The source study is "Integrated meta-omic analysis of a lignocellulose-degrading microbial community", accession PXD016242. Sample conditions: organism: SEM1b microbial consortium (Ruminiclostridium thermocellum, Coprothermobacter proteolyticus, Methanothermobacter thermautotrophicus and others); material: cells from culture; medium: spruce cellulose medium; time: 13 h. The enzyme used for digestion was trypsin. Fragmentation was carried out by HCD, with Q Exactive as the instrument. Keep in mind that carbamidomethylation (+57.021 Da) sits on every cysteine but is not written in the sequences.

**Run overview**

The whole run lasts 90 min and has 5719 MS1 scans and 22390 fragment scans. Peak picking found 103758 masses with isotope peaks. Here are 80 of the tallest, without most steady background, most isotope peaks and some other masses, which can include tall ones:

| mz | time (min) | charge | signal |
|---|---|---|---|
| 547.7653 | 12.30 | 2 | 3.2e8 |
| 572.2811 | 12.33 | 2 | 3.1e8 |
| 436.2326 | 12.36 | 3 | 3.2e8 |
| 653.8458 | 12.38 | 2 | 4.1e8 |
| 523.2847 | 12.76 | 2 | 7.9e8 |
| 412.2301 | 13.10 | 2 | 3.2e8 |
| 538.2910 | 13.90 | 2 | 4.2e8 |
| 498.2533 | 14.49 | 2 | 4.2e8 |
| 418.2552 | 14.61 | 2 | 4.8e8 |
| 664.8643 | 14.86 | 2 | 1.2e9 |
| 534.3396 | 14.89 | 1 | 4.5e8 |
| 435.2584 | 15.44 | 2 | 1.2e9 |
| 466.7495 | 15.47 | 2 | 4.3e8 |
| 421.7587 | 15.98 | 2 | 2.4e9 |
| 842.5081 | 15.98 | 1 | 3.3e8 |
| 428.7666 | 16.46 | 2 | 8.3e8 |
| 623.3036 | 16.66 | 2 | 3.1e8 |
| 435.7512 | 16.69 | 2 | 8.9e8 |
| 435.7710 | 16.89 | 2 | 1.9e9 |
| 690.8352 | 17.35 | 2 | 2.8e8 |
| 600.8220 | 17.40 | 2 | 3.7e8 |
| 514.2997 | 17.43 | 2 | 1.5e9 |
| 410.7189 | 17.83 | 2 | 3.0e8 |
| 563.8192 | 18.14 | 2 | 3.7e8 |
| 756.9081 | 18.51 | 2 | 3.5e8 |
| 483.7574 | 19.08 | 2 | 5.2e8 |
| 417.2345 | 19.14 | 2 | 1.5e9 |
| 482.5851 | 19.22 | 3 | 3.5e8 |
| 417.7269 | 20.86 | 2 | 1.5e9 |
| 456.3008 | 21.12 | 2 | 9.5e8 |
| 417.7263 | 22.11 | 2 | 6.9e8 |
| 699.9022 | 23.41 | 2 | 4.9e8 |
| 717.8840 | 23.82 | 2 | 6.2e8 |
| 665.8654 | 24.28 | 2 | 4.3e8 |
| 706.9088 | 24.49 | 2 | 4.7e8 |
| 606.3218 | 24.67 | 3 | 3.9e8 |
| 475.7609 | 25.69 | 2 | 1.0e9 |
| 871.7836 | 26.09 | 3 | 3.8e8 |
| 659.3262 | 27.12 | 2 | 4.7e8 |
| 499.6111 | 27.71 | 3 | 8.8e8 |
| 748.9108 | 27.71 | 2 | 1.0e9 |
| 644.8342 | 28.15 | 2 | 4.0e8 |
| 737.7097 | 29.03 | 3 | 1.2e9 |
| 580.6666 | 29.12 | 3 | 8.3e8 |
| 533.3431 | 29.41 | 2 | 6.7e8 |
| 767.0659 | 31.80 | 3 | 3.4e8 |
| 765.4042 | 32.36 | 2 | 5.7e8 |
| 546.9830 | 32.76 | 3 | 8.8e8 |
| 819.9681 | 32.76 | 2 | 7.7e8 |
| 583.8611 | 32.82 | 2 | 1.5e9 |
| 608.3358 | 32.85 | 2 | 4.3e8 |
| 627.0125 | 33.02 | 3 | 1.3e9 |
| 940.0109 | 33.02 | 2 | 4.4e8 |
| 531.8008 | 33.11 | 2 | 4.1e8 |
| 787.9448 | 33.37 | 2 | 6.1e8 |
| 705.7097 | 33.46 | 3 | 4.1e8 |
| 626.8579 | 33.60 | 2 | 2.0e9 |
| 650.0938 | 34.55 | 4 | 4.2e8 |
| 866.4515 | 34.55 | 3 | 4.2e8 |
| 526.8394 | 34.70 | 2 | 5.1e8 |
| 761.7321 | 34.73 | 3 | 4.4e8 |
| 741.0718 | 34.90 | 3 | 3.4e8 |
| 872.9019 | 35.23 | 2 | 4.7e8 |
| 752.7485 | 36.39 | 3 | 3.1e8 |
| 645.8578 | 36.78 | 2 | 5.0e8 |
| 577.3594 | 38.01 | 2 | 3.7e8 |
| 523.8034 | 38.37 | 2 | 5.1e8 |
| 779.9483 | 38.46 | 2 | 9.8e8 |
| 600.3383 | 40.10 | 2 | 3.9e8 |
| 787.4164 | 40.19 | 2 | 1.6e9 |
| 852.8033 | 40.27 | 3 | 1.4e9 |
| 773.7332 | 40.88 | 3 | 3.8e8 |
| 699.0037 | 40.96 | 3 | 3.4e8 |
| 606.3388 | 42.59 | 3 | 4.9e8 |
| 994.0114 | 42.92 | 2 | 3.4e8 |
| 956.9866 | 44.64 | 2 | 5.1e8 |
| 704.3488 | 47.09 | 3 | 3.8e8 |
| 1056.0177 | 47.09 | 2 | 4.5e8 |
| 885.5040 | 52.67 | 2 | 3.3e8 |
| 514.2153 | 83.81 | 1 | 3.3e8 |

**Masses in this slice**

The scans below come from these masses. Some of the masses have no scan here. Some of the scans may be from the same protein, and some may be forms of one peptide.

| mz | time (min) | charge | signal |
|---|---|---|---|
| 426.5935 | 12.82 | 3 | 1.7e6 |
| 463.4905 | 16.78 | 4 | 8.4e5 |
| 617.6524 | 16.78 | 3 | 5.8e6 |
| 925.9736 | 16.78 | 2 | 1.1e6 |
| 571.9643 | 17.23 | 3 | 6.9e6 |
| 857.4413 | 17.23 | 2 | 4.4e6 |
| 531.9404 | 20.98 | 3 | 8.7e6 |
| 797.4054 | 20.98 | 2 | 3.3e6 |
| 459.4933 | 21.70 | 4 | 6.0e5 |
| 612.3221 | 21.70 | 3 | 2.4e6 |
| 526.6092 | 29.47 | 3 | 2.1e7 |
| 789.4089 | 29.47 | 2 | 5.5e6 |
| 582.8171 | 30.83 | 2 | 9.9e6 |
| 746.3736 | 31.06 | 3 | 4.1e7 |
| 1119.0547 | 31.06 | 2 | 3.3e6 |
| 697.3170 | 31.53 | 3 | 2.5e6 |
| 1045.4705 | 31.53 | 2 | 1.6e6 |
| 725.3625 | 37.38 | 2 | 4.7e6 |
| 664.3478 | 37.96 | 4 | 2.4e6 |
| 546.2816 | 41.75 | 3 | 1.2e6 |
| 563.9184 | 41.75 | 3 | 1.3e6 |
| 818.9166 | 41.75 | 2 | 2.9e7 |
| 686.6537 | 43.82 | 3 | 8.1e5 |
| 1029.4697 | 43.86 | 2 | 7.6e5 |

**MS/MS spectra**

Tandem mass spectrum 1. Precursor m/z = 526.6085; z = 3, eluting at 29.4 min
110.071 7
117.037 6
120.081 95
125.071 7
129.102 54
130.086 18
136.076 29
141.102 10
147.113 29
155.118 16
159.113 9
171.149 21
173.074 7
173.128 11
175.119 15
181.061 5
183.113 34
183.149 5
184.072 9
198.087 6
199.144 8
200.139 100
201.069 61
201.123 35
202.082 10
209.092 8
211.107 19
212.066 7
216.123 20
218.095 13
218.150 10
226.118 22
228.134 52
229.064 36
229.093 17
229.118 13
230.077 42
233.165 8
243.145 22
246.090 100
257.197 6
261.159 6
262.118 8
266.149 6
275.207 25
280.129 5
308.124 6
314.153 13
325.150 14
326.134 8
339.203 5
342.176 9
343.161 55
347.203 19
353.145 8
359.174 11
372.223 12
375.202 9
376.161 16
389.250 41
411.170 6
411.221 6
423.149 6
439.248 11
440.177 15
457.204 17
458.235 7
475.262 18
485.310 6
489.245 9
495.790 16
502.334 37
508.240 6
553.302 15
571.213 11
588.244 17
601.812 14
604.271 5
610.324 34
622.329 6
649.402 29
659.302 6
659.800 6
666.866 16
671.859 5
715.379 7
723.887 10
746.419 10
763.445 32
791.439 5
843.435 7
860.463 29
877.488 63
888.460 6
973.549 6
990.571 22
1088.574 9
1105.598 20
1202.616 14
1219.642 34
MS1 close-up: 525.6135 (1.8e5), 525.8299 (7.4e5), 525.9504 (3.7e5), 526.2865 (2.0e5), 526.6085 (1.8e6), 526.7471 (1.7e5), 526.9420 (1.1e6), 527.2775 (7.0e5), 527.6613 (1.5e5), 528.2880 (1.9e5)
Best candidate: MNINDINNFLNKK
Confidence: 0.99
Protein: Acetate kinase (ackA, O52594, Acetivibrio thermocellus)
Explained peaks: Imm-F = 120.081 | y1-18 = 129.102 | y1-17 = 130.086 | y1 = 147.113 | NI-28 internal = 200.139 | DI-28 internal = 201.123 | ND-28 internal = 202.082 | a2 = 218.095 | NI internal = 228.134 | b2-17 = 229.064 | NN internal = 229.093 | DI internal = 229.118 | ND internal = 230.077 | FL-28 internal = 233.165 | NK internal = 243.145 | b2 = 246.090 | y2-18 = 257.197 | FL internal = 261.159 | NF internal = 262.118 | y2 = 275.207 | NIN internal = 342.176 | IND internal = 343.161 | b3 = 359.174 | y3-17 = 372.223 | NFL internal = 375.202 | NNF internal = 376.161 | y3 = 389.250 | y7(2+) = 439.248 | NIND internal = 457.204 | y4-17 = 485.310 | INNF internal = 489.245 | y8(2+) = 495.790 | y4 = 502.334 | y9(2+) = 553.302 | b5-17 = 571.213 | b5 = 588.244 | y10-17(2+) = 601.812 | y10(2+) = 610.324 | y5 = 649.402 | y11(2+) = 666.866 | y12-17(2+) = 715.379 | y12(2+) = 723.887 | y6-17 = 746.419 | y6 = 763.445 | y7-17 = 860.463 | y7 = 877.488 | y8-17 = 973.549 | y8 = 990.571 | y9-17 = 1088.574 | y9 = 1105.598 | y10-17 = 1202.616 | y10 = 1219.642

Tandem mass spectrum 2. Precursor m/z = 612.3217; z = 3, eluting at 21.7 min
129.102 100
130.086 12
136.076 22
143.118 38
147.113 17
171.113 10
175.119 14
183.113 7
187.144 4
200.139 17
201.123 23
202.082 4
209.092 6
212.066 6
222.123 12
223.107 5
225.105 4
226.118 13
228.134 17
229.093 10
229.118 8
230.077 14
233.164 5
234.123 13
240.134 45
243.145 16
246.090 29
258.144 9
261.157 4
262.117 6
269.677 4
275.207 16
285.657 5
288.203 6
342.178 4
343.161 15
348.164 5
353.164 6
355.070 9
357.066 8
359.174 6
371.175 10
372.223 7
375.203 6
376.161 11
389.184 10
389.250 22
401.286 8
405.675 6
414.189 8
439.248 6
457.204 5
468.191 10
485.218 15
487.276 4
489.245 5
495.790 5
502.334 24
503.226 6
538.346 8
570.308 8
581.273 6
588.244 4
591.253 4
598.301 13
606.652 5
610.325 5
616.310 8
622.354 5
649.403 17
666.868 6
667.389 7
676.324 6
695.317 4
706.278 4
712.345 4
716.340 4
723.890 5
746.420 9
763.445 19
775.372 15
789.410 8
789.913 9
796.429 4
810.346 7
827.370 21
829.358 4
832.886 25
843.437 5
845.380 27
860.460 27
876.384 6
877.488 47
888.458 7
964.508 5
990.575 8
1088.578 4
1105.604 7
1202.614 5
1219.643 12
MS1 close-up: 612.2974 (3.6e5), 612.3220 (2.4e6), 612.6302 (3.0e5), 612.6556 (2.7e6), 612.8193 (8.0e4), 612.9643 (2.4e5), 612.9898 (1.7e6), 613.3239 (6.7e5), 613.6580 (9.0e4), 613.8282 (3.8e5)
Relative to scan 1, the neutral mass is about 257.14 Da heavier. Shared peaks include that scan's y7(2+), y8, y8(2+), y9, y10, y10(2+), y11(2+) and y12(2+). Shifted by that mass: that scan's b2 to 503.226 (b4 here), b3 to 616.310 (b5 here), b5 to 845.380 (b7 here).
Best candidate: EKMNINDINNFLNKK
Confidence: 0.99
Protein: Acetate kinase (ackA, O52594, Acetivibrio thermocellus)
Explained peaks: y1-18 = 129.102 | y1-17 = 130.086 | y1 = 147.113 | NI-28 internal = 200.139 | DI-28 internal = 201.123 | ND-28 internal = 202.082 | NI internal = 228.134 | NN internal = 229.093 | DI internal = 229.118 | ND internal = 230.077 | FL-28 internal = 233.164 | NF-28 internal = 234.123 | b2-18 = 240.134 | NK internal = 243.145 | MN internal = 246.090 | b2 = 258.144 | FL internal = 261.157 | NF internal = 262.117 | y2 = 275.207 | NIN internal = 342.178 | IND internal = 343.161 | MNI internal = 359.174 | b3-18 = 371.175 | y3-17 = 372.223 | NFL internal = 375.203 | NNF internal = 376.161 | b3 = 389.184 | y3 = 389.250 | b7-18(2+) = 414.189 | y7(2+) = 439.248 | NIND internal = 457.204 | b4-18 = 485.218 | y8-17(2+) = 487.276 | INNF internal = 489.245 | y8(2+) = 495.790 | y4 = 502.334 | b4 = 503.226 | b5-18 = 598.301 | y10(2+) = 610.325 | b5 = 616.310 | y5 = 649.403 | y11(2+) = 666.868 | b6-18 = 712.345 | y12(2+) = 723.890 | y6-17 = 746.420 | y6 = 763.445 | y13(2+) = 789.410 | y13(2+) isotope = 789.913 | b7-18 = 827.370 | b7 = 845.380 | y7-17 = 860.460 | y7 = 877.488 | y8 = 990.575 | y9-17 = 1088.578 | y9 = 1105.604 | y10-17 = 1202.614 | y10 = 1219.643

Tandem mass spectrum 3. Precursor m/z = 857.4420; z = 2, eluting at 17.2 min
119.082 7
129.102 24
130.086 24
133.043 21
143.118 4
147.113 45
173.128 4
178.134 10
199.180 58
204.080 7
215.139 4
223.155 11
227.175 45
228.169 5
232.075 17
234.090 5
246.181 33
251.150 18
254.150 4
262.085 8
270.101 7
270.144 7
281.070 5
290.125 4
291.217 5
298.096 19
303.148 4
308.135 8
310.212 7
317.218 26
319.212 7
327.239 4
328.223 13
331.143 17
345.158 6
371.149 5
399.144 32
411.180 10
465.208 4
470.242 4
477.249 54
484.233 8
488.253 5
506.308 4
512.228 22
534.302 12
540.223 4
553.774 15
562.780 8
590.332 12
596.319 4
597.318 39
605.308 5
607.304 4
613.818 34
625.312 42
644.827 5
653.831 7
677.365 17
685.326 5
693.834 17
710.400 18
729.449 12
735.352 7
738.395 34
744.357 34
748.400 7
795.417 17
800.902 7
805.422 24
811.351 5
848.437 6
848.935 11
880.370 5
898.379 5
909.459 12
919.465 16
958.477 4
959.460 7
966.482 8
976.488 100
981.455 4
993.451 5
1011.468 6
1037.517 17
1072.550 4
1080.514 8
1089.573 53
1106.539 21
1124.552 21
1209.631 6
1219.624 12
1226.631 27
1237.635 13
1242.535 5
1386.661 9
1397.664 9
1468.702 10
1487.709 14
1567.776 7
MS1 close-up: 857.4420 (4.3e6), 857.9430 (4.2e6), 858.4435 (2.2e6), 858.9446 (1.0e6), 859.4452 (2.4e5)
Best candidate: LITCHLGNGASICAVK
Confidence: 0.99
Protein: Acetate kinase (ackA, O52594, Acetivibrio thermocellus)
Explained peaks: y1-18 = 129.102 | y1-17 = 130.086 | Imm-C(cam) = 133.043 | y1 = 147.113 | a2 = 199.180 | CA-28 internal = 204.080 | IT internal = 215.139 | HL-28 internal = 223.155 | b2 = 227.175 | y2-18 = 228.169 | CA internal = 232.075 | TC-28 internal = 234.090 | y2 = 246.181 | HL internal = 251.150 | TC internal = 262.085 | CH-28 internal = 270.101 | CH internal = 298.096 | b3-18 = 310.212 | y3 = 317.218 | b3 = 328.223 | CAV internal = 331.143 | ICA internal = 345.158 | TCH internal = 399.144 | CHL internal = 411.180 | b4-18 = 470.242 | y4 = 477.249 | b4 = 488.253 | ITCH internal = 512.228 | b11-18(2+) = 553.774 | b11(2+) = 562.780 | y5 = 590.332 | a5 = 597.318 | y12-17(2+) = 605.308 | b5-18 = 607.304 | y12(2+) = 613.818 | b5 = 625.312 | y6 = 677.365 | y13-17(2+) = 685.326 | y13(2+) = 693.834 | a6 = 710.400 | y14-18(2+) = 735.352 | b6 = 738.395 | y14(2+) = 744.357 | y7 = 748.400 | b7 = 795.417 | y15(2+) = 800.902 | y8 = 805.422 | prec-18(2+) = 848.437 | prec-17(2+) = 848.935 | b8 = 909.459 | y9 = 919.465 | y10-18 = 958.477 | y10-17 = 959.460 | b9 = 966.482 | y10 = 976.488 | b10 = 1037.517 | y11-17 = 1072.550 | y11 = 1089.573 | b11-18 = 1106.539 | b11 = 1124.552 | a12 = 1209.631 | b12-18 = 1219.624 | y12 = 1226.631 | b12 = 1237.635 | y13 = 1386.661 | b13 = 1397.664 | b14 = 1468.702 | y14 = 1487.709 | b15 = 1567.776

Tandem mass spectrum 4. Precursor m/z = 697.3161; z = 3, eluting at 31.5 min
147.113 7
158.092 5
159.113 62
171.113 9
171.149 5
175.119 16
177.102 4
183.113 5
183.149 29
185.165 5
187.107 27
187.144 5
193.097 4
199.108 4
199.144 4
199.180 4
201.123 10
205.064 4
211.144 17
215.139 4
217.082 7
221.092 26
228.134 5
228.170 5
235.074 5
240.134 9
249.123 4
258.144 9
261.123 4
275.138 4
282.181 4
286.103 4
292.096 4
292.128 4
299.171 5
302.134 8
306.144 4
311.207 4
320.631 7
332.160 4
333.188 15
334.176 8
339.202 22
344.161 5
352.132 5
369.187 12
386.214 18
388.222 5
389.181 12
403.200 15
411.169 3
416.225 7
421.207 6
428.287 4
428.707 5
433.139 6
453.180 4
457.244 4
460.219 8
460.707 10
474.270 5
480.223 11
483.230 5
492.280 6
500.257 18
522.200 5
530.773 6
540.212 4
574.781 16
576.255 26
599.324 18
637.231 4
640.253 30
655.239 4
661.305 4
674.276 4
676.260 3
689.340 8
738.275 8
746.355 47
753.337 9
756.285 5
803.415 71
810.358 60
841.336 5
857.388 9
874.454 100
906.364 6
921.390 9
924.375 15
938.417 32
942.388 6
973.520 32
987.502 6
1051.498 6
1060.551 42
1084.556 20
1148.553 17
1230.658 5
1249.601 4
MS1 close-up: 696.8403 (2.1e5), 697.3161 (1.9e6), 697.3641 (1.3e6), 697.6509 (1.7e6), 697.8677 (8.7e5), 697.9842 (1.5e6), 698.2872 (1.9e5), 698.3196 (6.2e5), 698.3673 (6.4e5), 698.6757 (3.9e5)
Best candidate: SVDTSM[Oxidation]GFTPLQGLCM[Oxidation]GTR
Confidence: 0.99
Protein: Acetate kinase (ackA, O52594, Acetivibrio thermocellus)
Explained peaks: y1-17 = 158.092 | a2 = 159.113 | y1 = 175.119 | b2 = 187.107 | SM[Oxidation]G internal = 292.096 | LQG internal = 299.171 | b3 = 302.134 | GFT internal = 306.144 | y5(2+) = 320.631 | y3 = 333.188 | PLQ internal = 339.202 | M[Oxidation]GF internal = 352.132 | GFTP internal = 403.200 | y4-64 = 416.225 | M[Oxidation]GFT internal = 453.180 | y8-18(2+) = 460.707 | y4 = 480.223 | y10(2+) = 574.781 | y5-64 = 576.255 | y5 = 640.253 | b7-18 = 676.260 | y6-64 = 689.340 | y7-64 = 746.355 | y6 = 753.337 | y7 = 810.358 | b8 = 841.336 | y8-17 = 921.390 | b9-18 = 924.375 | y8 = 938.417 | b9 = 942.388 | y9-64 = 987.502 | y9 = 1051.498 | y10-64 = 1084.556 | y10 = 1148.553 | y11 = 1249.601

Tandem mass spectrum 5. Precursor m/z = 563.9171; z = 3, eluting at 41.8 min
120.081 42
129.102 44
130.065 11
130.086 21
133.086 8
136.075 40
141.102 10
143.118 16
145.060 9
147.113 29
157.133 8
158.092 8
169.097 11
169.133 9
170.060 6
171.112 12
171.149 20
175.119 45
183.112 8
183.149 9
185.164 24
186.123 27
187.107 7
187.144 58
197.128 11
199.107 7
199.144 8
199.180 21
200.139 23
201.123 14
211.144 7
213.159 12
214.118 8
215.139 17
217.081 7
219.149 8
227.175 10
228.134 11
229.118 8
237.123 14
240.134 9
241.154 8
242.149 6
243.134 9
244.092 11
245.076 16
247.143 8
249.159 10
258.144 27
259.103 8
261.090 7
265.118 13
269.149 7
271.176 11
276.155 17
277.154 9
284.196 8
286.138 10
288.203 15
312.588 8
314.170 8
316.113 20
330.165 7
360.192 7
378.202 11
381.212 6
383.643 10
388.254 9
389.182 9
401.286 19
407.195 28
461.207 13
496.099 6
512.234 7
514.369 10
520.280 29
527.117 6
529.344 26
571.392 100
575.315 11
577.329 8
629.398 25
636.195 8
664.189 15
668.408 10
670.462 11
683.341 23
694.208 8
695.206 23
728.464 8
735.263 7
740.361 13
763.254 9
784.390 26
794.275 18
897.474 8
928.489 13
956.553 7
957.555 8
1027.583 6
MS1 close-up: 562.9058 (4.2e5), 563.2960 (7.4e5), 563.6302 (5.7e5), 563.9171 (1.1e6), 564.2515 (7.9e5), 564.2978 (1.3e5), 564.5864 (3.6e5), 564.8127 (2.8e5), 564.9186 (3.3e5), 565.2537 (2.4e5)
Best candidate: SGNVDPAVITYLMEK with an iron(III) ion in place of three protons (+52.911 Da); the site is not settled
Confidence: 0.90
Protein: Acetate kinase (ackA, O52594, Acetivibrio thermocellus)
Explained peaks: y1-18 = 129.102 | y1-17 = 130.086 | Imm-Y = 136.075 | b2 = 145.060 | y1 = 147.113 | y2-18 = 258.144 | b3 = 259.103 | y2 = 276.155 | y3-18 = 389.182 | y3 = 407.195 | y4 = 520.280 | y5 = 683.341 | y6 = 784.390 | y7 = 897.474

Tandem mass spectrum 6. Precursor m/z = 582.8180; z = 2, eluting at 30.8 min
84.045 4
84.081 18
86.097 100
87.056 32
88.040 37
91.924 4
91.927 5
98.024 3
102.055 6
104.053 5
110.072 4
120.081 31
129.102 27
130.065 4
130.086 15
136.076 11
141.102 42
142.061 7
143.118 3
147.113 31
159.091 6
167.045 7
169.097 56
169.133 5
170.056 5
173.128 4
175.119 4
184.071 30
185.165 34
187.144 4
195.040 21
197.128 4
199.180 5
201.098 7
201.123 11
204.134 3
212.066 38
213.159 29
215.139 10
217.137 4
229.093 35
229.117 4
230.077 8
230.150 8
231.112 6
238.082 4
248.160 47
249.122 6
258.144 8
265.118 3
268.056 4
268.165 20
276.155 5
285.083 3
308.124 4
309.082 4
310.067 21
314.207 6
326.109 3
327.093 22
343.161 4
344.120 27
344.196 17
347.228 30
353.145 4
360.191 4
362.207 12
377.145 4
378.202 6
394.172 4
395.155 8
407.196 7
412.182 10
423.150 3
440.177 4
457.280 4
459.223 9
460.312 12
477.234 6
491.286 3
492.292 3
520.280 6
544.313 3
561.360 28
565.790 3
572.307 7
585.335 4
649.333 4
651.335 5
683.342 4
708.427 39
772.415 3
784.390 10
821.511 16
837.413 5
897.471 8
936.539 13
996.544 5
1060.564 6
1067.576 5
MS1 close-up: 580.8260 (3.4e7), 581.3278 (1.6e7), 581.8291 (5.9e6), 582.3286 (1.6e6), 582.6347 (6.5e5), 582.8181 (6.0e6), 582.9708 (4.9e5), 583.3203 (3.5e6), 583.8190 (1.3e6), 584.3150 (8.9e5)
Compared with scan 5, this peptide measures about 525.11 Da lighter. The peaks in common include that scan's y1, y2, y3, y4, y5, y6 and y7.
Best candidate: PAVITYLMEK
Confidence: 0.99
Protein: Acetate kinase (ackA, O52594, Acetivibrio thermocellus)
Explained peaks: Imm-E-18 = 84.045 | Imm-K-17 = 84.081 | Imm-L/I = 86.097 | Imm-E = 102.055 | Imm-M = 104.053 | y1-18 = 129.102 | y1-17 = 130.086 | Imm-Y = 136.076 | a2 = 141.102 | y1 = 147.113 | b2 = 169.097 | y2-18 = 258.144 | b3 = 268.165 | y2 = 276.155 | VIT internal = 314.207 | ITY-18 internal = 360.191 | ITY internal = 378.202 | y3 = 407.196 | ITYL internal = 491.286 | y4 = 520.280 | y5 = 683.342 | y6 = 784.390 | y7 = 897.471 | y8 = 996.544 | y9 = 1067.576

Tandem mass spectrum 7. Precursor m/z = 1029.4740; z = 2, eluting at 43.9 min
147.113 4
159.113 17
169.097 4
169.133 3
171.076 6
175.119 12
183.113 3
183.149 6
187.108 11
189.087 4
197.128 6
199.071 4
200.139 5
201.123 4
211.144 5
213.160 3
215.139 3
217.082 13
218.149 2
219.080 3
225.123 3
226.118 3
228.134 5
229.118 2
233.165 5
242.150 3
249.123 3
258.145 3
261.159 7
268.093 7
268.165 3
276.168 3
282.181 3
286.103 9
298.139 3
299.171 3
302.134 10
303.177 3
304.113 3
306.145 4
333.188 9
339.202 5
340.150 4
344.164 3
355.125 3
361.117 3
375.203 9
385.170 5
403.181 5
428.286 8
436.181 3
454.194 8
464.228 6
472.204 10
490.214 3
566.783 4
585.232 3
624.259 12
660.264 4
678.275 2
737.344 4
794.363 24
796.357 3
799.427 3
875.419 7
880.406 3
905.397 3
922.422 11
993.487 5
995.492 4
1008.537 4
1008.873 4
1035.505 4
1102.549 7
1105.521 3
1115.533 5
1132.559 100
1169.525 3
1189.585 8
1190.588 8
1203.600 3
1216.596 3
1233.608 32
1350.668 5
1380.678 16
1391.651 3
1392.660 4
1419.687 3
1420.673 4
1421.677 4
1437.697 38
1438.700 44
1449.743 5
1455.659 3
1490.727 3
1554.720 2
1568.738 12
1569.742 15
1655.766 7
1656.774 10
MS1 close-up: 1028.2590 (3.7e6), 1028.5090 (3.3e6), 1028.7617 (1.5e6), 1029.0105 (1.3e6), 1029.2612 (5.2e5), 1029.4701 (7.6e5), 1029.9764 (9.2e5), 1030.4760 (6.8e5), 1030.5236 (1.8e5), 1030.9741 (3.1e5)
Against scan 4, the neutral mass is about 31.99 Da lighter. Shared peaks include that scan's b2, b3, y1 and y3.
Best candidate: SVDTSMGFTPLQGLCMGTR
Confidence: 0.99
Protein: Acetate kinase (ackA, O52594, Acetivibrio thermocellus)
Explained peaks: a2 = 159.113 | b2-18 = 169.097 | TS-18 internal = 171.076 | y1 = 175.119 | PL-28 internal = 183.149 | b2 = 187.108 | TS internal = 189.087 | DT-18 internal = 199.071 | PL internal = 211.144 | DT internal = 217.082 | SM internal = 219.080 | LQ internal = 242.150 | FT internal = 249.123 | y2 = 276.168 | DTS-18 internal = 286.103 | LQG internal = 299.171 | b3 = 302.134 | DTS internal = 304.113 | GFT internal = 306.145 | y3 = 333.188 | PLQ internal = 339.202 | b4-18 = 385.170 | b4 = 403.181 | y4 = 464.228 | b5-18 = 472.204 | b5 = 490.214 | y10(2+) = 566.783 | y5 = 624.259 | b7-18 = 660.264 | b7 = 678.275 | y6 = 737.344 | y7 = 794.363 | y8-17 = 905.397 | y8 = 922.422 | y9 = 1035.505 | y10-17 = 1115.533 | y10 = 1132.559 | y11 = 1233.608 | y12 = 1380.678 | y13-18 = 1419.687 | y13-17 = 1420.673 | y13-17 isotope = 1421.677 | y13 = 1437.697 | y13 isotope = 1438.700 | y14 = 1568.738 | y14 isotope = 1569.742 | y15 = 1655.766 | y15 isotope = 1656.774

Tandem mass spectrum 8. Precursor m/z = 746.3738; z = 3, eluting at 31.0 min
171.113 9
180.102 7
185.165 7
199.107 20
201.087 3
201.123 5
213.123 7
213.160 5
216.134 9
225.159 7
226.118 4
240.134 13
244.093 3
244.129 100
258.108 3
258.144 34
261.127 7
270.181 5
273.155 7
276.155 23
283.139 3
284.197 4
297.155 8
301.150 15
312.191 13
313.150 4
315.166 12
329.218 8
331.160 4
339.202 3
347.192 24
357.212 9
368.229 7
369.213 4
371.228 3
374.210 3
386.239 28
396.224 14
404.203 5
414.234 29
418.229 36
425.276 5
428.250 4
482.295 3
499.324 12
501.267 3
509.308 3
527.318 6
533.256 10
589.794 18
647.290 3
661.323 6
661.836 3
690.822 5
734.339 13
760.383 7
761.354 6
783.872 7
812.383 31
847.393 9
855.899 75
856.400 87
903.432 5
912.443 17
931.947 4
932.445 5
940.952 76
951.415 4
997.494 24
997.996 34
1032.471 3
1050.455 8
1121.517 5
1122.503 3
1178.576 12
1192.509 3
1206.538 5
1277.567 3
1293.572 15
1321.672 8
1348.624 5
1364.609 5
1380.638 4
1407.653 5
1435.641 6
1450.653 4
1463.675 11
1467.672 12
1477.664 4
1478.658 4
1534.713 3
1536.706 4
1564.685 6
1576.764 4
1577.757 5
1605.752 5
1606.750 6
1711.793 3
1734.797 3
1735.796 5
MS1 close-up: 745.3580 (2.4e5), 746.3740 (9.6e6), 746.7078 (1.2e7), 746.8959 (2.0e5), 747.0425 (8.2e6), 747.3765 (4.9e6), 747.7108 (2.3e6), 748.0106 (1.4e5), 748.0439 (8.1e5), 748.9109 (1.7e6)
Best candidate: SGVLGISGVSSDFRDVQDAAEK
Confidence: 0.99
Protein: Acetate kinase (ackA, O52594, Acetivibrio thermocellus)
Explained peaks: LG internal = 171.113 | VL-28 internal = 185.165 | AE internal = 201.087 | IS internal = 201.123 | VL internal = 213.160 | a3 = 216.134 | b3-18 = 226.118 | QD internal = 244.093 | b3 = 244.129 | DAA internal = 258.108 | y2-18 = 258.144 | GVL internal = 270.181 | y2 = 276.155 | LGI internal = 284.197 | GISG internal = 315.166 | a4 = 329.218 | y6(2+) = 331.160 | b4-18 = 339.202 | y3 = 347.192 | b4 = 357.212 | LGIS internal = 371.228 | a5 = 386.239 | b5-18 = 396.224 | b5 = 414.234 | y4 = 418.229 | a6 = 499.324 | b6-18 = 509.308 | b6 = 527.318 | y5 = 533.256 | y10(2+) = 589.794 | y12(2+) = 690.822 | y13(2+) = 734.339 | y7 = 760.383 | y14(2+) = 783.872 | y15(2+) = 812.383 | y16-17(2+) = 847.393 | y16(2+) = 855.899 | y16(2+) isotope = 856.400 | y17-18(2+) = 903.432 | y17(2+) = 912.443 | y18-18(2+) = 931.947 | y18-17(2+) = 932.445 | y18(2+) = 940.952 | y19(2+) = 997.494 | y19(2+) isotope = 997.996 | y10 = 1178.576 | y12 = 1380.638 | y13-17 = 1450.653 | y13 = 1467.672 | y15-18 = 1605.752 | y15-18 isotope = 1606.750

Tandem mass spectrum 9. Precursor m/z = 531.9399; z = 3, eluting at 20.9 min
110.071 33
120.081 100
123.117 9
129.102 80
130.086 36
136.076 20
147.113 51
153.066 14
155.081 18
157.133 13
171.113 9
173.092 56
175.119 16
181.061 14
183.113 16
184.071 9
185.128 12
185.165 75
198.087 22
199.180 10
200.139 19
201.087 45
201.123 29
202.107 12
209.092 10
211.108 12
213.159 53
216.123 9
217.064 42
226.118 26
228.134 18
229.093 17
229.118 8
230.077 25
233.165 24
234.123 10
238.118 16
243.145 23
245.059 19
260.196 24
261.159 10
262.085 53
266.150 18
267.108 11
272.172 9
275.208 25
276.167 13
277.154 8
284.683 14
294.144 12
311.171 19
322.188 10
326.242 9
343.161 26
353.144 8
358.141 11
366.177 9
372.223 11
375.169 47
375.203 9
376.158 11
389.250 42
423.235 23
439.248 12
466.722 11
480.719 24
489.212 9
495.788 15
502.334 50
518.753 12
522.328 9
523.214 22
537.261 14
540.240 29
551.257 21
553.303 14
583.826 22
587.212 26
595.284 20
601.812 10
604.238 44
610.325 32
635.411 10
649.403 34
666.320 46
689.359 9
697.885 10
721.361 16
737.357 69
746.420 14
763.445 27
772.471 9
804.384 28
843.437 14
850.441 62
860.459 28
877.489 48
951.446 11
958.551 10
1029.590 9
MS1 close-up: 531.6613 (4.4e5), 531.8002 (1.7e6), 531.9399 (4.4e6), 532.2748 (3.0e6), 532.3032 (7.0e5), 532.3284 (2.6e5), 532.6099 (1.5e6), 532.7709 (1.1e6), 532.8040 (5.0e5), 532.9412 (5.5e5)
Against scan 1, the neutral mass is about 15.99 Da heavier. The peaks in common include that scan's y4, y5, y6, y7, y7(2+), y8(2+), y9(2+) and y10(2+). Shifted by that mass: that scan's b2 to 262.085, b3 to 375.169, b5 to 604.238.
Best candidate: M[Oxidation]NINDINNFLNKK
Confidence: 0.99
Protein: Acetate kinase (ackA, O52594, Acetivibrio thermocellus)
Explained peaks: Imm-F = 120.081 | y1-18 = 129.102 | y1-17 = 130.086 | y1 = 147.113 | b2-64 = 198.087 | b2-17 = 245.059 | b2 = 262.085 | y2 = 275.208 | b3-64 = 311.171 | IND internal = 343.161 | b3-17 = 358.141 | y3-17 = 372.223 | b3 = 375.169 | NFL internal = 375.203 | NNF internal = 376.158 | y3 = 389.250 | y7(2+) = 439.248 | b4 = 489.212 | y8(2+) = 495.788 | y4 = 502.334 | b5-64 = 540.240 | y9(2+) = 553.303 | b5-17 = 587.212 | y10-17(2+) = 601.812 | b5 = 604.238 | y10(2+) = 610.325 | y5 = 649.403 | y6-17 = 746.420 | y6 = 763.445 | y7-17 = 860.459 | y7 = 877.489

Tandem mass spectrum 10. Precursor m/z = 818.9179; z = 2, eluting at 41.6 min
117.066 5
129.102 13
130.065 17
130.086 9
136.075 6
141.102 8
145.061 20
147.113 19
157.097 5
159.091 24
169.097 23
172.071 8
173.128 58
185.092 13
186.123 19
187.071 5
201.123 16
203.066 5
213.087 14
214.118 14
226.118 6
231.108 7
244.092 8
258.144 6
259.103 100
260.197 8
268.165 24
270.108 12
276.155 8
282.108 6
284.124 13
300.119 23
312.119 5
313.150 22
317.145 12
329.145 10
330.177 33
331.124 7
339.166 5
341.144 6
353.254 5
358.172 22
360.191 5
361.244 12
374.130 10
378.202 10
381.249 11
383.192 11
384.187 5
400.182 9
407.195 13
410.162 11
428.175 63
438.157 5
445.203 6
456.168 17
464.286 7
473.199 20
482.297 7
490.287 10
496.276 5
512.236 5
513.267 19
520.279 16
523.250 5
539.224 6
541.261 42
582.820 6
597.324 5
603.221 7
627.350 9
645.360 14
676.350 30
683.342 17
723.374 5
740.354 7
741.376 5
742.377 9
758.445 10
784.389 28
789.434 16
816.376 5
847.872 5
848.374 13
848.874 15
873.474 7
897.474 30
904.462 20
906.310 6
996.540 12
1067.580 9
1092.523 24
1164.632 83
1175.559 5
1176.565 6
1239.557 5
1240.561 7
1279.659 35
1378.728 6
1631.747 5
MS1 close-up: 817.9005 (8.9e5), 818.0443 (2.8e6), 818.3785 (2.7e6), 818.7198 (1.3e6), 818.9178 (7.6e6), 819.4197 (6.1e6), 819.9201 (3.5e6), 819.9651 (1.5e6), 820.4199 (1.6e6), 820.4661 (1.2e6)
Against scan 5, the neutral mass is about 52.91 Da lighter. Shared peaks include that scan's b3, y1, y2, y3, y4, y5, y6 and y7.
Best candidate: SGNVDPAVITYLMEK
Confidence: 0.99
Protein: Acetate kinase (ackA, O52594, Acetivibrio thermocellus)
Explained peaks: a2 = 117.066 | y1-18 = 129.102 | y1-17 = 130.086 | Imm-Y = 136.075 | b2 = 145.061 | y1 = 147.113 | a3 = 231.108 | y2-18 = 258.144 | b3 = 259.103 | PAV internal = 268.165 | y2 = 276.155 | DPA internal = 284.124 | NVD internal = 329.145 | a4 = 330.177 | b4-17 = 341.144 | b4 = 358.172 | ITY-18 internal = 360.191 | ITY internal = 378.202 | PAVI internal = 381.249 | VDPA internal = 383.192 | y3 = 407.195 | a5 = 445.203 | b5-17 = 456.168 | b5 = 473.199 | PAVIT internal = 482.297 | y4 = 520.279 | y10(2+) = 582.820 | PAVITY internal = 645.360 | y5 = 683.342 | b8 = 740.354 | y6 = 784.389 | y7 = 897.474 | y8 = 996.540 | y9 = 1067.580 | y10 = 1164.632 | y11 = 1279.659 | y12 = 1378.728

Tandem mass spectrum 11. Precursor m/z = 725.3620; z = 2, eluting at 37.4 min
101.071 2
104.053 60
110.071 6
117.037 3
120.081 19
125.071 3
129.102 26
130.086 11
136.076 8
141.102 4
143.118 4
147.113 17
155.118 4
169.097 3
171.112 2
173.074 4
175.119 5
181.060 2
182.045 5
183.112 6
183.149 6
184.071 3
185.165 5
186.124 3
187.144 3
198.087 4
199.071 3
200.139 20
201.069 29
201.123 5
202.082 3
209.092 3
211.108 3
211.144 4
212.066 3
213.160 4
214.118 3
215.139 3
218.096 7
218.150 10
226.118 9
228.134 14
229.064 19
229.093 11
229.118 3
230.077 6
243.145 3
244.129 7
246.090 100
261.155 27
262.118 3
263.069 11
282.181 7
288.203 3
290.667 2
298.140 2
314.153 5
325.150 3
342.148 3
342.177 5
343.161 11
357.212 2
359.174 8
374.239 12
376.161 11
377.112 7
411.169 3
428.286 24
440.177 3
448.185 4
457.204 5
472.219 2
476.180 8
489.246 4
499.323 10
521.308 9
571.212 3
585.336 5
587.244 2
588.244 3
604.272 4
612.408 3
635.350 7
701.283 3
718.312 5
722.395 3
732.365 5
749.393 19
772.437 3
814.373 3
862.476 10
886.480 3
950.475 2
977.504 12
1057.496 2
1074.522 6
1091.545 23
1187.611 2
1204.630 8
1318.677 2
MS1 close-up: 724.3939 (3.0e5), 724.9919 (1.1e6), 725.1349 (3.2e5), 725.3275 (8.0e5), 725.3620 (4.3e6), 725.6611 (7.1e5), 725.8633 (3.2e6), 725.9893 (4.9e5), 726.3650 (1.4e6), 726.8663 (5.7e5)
Compared with scan 1, this peptide measures about 128.09 Da lighter. Shared peaks include that scan's b2, b3, b5 and y1. Moved by the same mass: scan 1's y3 to 261.155 (y2 here), y4 to 374.239 (y3 here), y5 to 521.308 (y4 here), y6 to 635.350 (y5 here), y7 to 749.393 (y6 here).
Best candidate: MNINDINNFLNK
Confidence: 0.99
Protein: Acetate kinase (ackA, O52594, Acetivibrio thermocellus)
Explained peaks: Imm-M = 104.053 | Imm-F = 120.081 | y1-18 = 129.102 | y1-17 = 130.086 | y1 = 147.113 | NI-28 internal = 200.139 | DI-28 internal = 201.123 | ND-28 internal = 202.082 | a2 = 218.096 | NI internal = 228.134 | b2-17 = 229.064 | NN internal = 229.093 | DI internal = 229.118 | ND internal = 230.077 | y2-18 = 243.145 | y2-17 = 244.129 | b2 = 246.090 | y2 = 261.155 | NF internal = 262.118 | b3-17 = 342.148 | NIN internal = 342.177 | IND internal = 343.161 | y3-17 = 357.212 | b3 = 359.174 | y3 = 374.239 | NNF internal = 376.161 | NIND internal = 457.204 | INNF internal = 489.246 | y4 = 521.308 | b5-17 = 571.212 | b5 = 588.244 | y5 = 635.350 | y6-17 = 732.365 | y6 = 749.393 | y7 = 862.476 | y8 = 977.504 | y9-17 = 1074.522 | y9 = 1091.545 | y10-17 = 1187.611 | y10 = 1204.630 | y11 = 1318.677

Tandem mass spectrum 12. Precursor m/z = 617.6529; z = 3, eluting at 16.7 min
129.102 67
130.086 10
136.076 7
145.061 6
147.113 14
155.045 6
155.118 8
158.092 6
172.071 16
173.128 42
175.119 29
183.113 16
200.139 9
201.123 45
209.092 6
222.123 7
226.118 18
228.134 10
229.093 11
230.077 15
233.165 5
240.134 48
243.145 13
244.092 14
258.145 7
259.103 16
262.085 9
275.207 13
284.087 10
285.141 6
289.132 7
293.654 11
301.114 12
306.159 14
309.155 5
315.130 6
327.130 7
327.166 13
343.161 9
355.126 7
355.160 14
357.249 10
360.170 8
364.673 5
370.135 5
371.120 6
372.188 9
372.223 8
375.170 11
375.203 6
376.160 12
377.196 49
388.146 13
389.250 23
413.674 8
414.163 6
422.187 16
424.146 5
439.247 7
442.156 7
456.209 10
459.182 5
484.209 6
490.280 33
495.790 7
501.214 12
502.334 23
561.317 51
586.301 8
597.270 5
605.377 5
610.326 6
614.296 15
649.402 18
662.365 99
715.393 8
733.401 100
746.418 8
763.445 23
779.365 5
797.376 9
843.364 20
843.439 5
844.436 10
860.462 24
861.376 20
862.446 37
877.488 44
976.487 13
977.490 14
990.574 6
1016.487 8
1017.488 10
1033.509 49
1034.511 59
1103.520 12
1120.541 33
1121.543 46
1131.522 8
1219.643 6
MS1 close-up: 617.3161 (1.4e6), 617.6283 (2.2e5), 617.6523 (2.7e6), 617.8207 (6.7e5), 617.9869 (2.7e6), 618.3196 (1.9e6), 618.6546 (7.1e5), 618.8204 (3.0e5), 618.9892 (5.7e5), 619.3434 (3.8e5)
Against scan 2, the neutral mass is about 15.99 Da heavier. The peaks in common include that scan's y5, y6, y7, y7(2+), y8, y8(2+), y10 and y10(2+). Shifted by that mass: scan 2's b7 to 861.376.
Best candidate: EKM[Oxidation]NINDINNFLNKK
Confidence: 0.98
Protein: Acetate kinase (ackA, O52594, Acetivibrio thermocellus)
Explained peaks: y1-18 = 129.102 | y1-17 = 130.086 | y1 = 147.113 | b2-18 = 240.134 | b2 = 258.145 | y2 = 275.207 | IND internal = 343.161 | b6-18(2+) = 364.673 | y3-17 = 372.223 | M[Oxidation]NI internal = 375.170 | NFL internal = 375.203 | NNF internal = 376.160 | y3 = 389.250 | b7-18(2+) = 422.187 | y7(2+) = 439.247 | y8(2+) = 495.790 | b4-18 = 501.214 | y4 = 502.334 | y10(2+) = 610.326 | b5-18 = 614.296 | y5 = 649.402 | y6-17 = 746.418 | y6 = 763.445 | b7-64 = 797.376 | b7-18 = 843.364 | y7-17 = 860.462 | b7 = 861.376 | y7 = 877.488 | y8 = 990.574 | y10 = 1219.643

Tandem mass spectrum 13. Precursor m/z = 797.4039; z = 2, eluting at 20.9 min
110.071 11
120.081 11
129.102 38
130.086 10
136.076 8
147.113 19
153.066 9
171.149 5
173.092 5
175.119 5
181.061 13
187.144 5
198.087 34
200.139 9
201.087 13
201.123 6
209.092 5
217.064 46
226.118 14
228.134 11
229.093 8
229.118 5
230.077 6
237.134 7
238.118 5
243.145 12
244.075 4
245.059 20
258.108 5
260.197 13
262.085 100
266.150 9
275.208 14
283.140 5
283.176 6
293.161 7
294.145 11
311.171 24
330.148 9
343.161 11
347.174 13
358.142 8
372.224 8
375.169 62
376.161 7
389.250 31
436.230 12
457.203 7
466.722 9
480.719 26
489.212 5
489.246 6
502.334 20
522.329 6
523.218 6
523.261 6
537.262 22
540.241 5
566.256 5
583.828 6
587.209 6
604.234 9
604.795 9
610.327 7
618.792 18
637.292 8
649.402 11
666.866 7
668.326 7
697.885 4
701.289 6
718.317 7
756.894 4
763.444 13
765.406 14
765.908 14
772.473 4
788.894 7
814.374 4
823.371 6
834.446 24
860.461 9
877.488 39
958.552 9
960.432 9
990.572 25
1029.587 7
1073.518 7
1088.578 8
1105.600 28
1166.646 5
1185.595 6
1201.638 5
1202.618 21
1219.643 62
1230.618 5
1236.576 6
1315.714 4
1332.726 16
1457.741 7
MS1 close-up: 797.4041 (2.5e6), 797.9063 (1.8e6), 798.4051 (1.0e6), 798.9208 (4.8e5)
Same neutral mass as scan 9, in a different charge state and at about the same time. Recurring here: that scan's y1, y2, y3, y4, y5, y6, y7 and y10(2+).
Best candidate: M[Oxidation]NINDINNFLNKK
Confidence: 0.99
Protein: Acetate kinase (ackA, O52594, Acetivibrio thermocellus)
Explained peaks: Imm-F = 120.081 | y1-18 = 129.102 | y1-17 = 130.086 | y1 = 147.113 | b2-64 = 198.087 | NI-28 internal = 200.139 | DI-28 internal = 201.123 | NI internal = 228.134 | NN internal = 229.093 | DI internal = 229.118 | ND internal = 230.077 | NK internal = 243.145 | b2-18 = 244.075 | b2-17 = 245.059 | b2 = 262.085 | y2 = 275.208 | b3-64 = 311.171 | IND internal = 343.161 | a3 = 347.174 | b3-17 = 358.142 | y3-17 = 372.224 | b3 = 375.169 | NNF internal = 376.161 | y3 = 389.250 | NIND internal = 457.203 | b4 = 489.212 | INNF internal = 489.246 | y4 = 502.334 | b5-64 = 540.241 | b5-17 = 587.209 | b5 = 604.234 | y10(2+) = 610.327 | y5 = 649.402 | y11(2+) = 666.866 | y6 = 763.444 | prec-64(2+) = 765.406 | prec-64(2+) isotope = 765.908 | prec-17(2+) = 788.894 | y7-17 = 860.461 | y7 = 877.488 | y8 = 990.572 | y9-17 = 1088.578 | y9 = 1105.600 | y10-18 = 1201.638 | y10-17 = 1202.618 | y10 = 1219.643 | y11 = 1332.726

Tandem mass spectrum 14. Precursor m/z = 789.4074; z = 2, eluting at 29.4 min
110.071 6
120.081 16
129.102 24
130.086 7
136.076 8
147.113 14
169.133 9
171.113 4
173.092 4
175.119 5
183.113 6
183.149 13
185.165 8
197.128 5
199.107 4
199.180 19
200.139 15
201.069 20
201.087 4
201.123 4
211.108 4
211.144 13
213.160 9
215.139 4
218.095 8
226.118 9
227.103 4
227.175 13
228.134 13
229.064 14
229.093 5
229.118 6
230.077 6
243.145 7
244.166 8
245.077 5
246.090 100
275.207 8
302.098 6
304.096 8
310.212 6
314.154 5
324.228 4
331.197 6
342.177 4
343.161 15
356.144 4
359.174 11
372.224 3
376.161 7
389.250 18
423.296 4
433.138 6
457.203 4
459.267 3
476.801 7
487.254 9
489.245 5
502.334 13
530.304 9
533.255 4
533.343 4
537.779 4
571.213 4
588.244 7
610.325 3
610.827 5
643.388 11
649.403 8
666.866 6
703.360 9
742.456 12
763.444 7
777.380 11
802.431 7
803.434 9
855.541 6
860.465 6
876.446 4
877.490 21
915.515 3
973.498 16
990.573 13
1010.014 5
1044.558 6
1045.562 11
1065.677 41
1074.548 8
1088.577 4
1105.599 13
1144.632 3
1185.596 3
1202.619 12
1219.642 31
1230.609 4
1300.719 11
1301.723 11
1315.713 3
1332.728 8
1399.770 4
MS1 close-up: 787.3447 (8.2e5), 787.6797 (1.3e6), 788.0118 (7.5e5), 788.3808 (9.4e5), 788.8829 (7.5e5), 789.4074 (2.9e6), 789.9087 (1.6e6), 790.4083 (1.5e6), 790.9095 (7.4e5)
The same neutral mass as scan 1, in a different charge state and at about the same time. The peaks in common include that scan's y5, y6, y7, y8, y9, y10, y10(2+) and y11(2+).
Best candidate: MNINDINNFLNKK
Confidence: 0.99
Protein: Acetate kinase (ackA, O52594, Acetivibrio thermocellus)
Explained peaks: Imm-F = 120.081 | y1-18 = 129.102 | y1-17 = 130.086 | y1 = 147.113 | a2 = 218.095 | b2-17 = 229.064 | b2 = 246.090 | y2 = 275.207 | NIN internal = 342.177 | IND internal = 343.161 | b3 = 359.174 | y3-17 = 372.224 | NNF internal = 376.161 | y3 = 389.250 | NIND internal = 457.203 | INNF internal = 489.245 | y4 = 502.334 | b5-17 = 571.213 | b5 = 588.244 | y10(2+) = 610.325 | y10(2+) isotope = 610.827 | y5 = 649.403 | y11(2+) = 666.866 | y6 = 763.444 | y7-17 = 860.465 | y7 = 877.490 | y8 = 990.573 | y9-17 = 1088.577 | y9 = 1105.599 | y10-17 = 1202.619 | y10 = 1219.642 | y11 = 1332.728

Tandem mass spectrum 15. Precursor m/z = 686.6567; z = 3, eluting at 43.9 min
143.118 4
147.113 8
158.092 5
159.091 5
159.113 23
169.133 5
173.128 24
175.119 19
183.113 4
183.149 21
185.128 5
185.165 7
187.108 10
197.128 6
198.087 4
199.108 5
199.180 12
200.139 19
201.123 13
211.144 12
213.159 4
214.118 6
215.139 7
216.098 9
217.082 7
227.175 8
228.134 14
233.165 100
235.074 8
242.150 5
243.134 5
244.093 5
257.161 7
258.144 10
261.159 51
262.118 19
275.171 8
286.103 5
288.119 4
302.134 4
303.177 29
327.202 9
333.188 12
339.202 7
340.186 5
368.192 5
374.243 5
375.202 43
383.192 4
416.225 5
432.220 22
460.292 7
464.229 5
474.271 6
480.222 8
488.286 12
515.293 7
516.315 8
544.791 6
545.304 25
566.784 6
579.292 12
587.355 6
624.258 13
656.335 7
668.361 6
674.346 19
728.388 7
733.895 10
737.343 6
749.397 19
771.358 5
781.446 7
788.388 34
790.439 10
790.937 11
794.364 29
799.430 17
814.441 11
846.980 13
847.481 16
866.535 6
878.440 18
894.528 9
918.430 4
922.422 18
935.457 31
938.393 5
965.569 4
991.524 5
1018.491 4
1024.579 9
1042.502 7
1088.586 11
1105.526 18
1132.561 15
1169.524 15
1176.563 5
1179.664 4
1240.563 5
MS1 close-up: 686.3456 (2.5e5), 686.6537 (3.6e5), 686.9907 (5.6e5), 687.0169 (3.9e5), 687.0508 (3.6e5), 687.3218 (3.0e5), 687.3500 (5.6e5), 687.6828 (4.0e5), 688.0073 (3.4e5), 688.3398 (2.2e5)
The same neutral mass as scan 7, in a different charge state and at about the same time. Shared peaks include that scan's y3, y4, y5, y6, y7, y8, y10 and y10(2+).
Best candidate: SVDTSMGFTPLQGLCMGTR
Confidence: 0.90
Protein: Acetate kinase (ackA, O52594, Acetivibrio thermocellus)
Explained peaks: y1-17 = 158.092 | a2 = 159.113 | y1 = 175.119 | b2 = 187.108 | b3 = 302.134 | y3 = 333.188 | y4 = 464.229 | y10(2+) = 566.784 | y5 = 624.258 | y6 = 737.343 | y7 = 794.364 | y8 = 922.422 | y10 = 1132.561

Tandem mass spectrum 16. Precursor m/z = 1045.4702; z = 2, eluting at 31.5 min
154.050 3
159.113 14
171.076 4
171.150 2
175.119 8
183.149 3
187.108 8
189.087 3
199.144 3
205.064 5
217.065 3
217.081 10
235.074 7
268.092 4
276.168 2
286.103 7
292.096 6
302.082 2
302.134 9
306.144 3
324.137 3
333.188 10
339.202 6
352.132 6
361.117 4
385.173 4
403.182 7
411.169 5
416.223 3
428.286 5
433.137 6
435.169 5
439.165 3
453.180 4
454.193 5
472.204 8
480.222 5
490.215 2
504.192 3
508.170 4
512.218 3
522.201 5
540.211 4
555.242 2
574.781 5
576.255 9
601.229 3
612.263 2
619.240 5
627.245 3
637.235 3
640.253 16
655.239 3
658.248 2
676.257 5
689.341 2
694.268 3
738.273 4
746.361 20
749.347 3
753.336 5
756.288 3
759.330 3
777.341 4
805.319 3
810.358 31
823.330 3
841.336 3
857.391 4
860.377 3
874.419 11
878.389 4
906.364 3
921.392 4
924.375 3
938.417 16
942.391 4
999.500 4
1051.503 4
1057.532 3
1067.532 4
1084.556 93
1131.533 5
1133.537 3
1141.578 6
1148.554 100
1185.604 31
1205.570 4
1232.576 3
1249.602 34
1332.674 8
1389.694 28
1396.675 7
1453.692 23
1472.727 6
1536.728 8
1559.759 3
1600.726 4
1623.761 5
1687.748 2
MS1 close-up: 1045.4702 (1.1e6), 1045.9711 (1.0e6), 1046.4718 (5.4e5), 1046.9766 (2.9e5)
The same neutral mass as scan 4, at another charge and at about the same time. The peaks in common include that scan's y5, y6, y7, y8, y9, y10, y10(2+) and y11.
Best candidate: SVDTSM[Oxidation]GFTPLQGLCM[Oxidation]GTR
Confidence: 0.99
Protein: Acetate kinase (ackA, O52594, Acetivibrio thermocellus)
Explained peaks: a2 = 159.113 | TS-18 internal = 171.076 | y1 = 175.119 | b2 = 187.108 | TS internal = 189.087 | M[Oxidation]G internal = 205.064 | SM[Oxidation]-18 internal = 217.065 | DT internal = 217.081 | SM[Oxidation] internal = 235.074 | y2 = 276.168 | SM[Oxidation]G internal = 292.096 | b3 = 302.134 | GFT internal = 306.144 | y3 = 333.188 | PLQ internal = 339.202 | M[Oxidation]GF internal = 352.132 | b4-18 = 385.173 | b4 = 403.182 | y4-64 = 416.223 | SM[Oxidation]GF internal = 439.165 | M[Oxidation]GFT internal = 453.180 | b5-18 = 472.204 | y4 = 480.222 | b5 = 490.215 | y10(2+) = 574.781 | y5-64 = 576.255 | b6-18 = 619.240 | y5 = 640.253 | b7-18 = 676.257 | y6-64 = 689.341 | b7 = 694.268 | y7-64 = 746.361 | y6 = 753.336 | b8-64 = 777.341 | y7 = 810.358 | b8-18 = 823.330 | b8 = 841.336 | y8-64 = 874.419 | b9-64 = 878.389 | y8-17 = 921.392 | b9-18 = 924.375 | y8 = 938.417 | b9 = 942.391 | y9 = 1051.503 | y10-64 = 1084.556 | y10-17 = 1131.533 | y10 = 1148.554 | y11-64 = 1185.604 | y11-17 = 1232.576 | y11 = 1249.602 | y12-64 = 1332.674 | y13-64 = 1389.694 | y12 = 1396.675 | y13 = 1453.692 | y14-64 = 1536.728 | y14 = 1600.726 | y15-64 = 1623.761 | y15 = 1687.748

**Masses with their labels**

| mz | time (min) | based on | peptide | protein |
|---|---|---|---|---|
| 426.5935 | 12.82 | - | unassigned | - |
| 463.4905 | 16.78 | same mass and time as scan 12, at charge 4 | EKM[Oxidation]NINDINNFLNKK | ackA |
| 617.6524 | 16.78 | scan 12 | EKM[Oxidation]NINDINNFLNKK | ackA |
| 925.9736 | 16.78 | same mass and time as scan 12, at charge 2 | EKM[Oxidation]NINDINNFLNKK | ackA |
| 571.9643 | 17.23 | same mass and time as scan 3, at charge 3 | LITCHLGNGASICAVK | ackA |
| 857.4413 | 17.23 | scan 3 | LITCHLGNGASICAVK | ackA |
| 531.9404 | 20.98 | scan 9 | M[Oxidation]NINDINNFLNKK | ackA |
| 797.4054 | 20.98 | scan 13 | M[Oxidation]NINDINNFLNKK | ackA |
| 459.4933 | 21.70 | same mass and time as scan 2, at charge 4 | EKMNINDINNFLNKK | ackA |
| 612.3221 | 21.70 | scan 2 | EKMNINDINNFLNKK | ackA |
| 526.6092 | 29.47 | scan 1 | MNINDINNFLNKK | ackA |
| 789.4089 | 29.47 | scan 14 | MNINDINNFLNKK | ackA |
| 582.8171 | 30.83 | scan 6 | PAVITYLMEK | ackA |
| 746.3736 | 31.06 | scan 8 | SGVLGISGVSSDFRDVQDAAEK | ackA |
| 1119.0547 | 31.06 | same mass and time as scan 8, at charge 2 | SGVLGISGVSSDFRDVQDAAEK | ackA |
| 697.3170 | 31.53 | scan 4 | SVDTSM[Oxidation]GFTPLQGLCM[Oxidation]GTR | ackA |
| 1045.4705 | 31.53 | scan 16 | SVDTSM[Oxidation]GFTPLQGLCM[Oxidation]GTR | ackA |
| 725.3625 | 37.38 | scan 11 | MNINDINNFLNK | ackA |
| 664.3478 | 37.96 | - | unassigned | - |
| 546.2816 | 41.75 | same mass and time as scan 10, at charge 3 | SGNVDPAVITYLMEK | ackA |
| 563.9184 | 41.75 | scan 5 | SGNVDPAVITYLMEK, carrying an iron(III) ion in place of three protons (+52.911 Da) at an undetermined site | ackA |
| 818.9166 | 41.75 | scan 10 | SGNVDPAVITYLMEK | ackA |
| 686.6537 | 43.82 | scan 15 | SVDTSMGFTPLQGLCMGTR | ackA |
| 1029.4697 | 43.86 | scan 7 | SVDTSMGFTPLQGLCMGTR | ackA |

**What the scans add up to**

- Scans 1, 2, 3, 4, 5, 6, 7, 8, 9, 10, 11, 12, 13, 14, 15 and 16: 8 peptides of Acetate kinase (ackA, O52594, Acetivibrio thermocellus). These scans cover residues 204-219 and 223-293 of its 399 residues.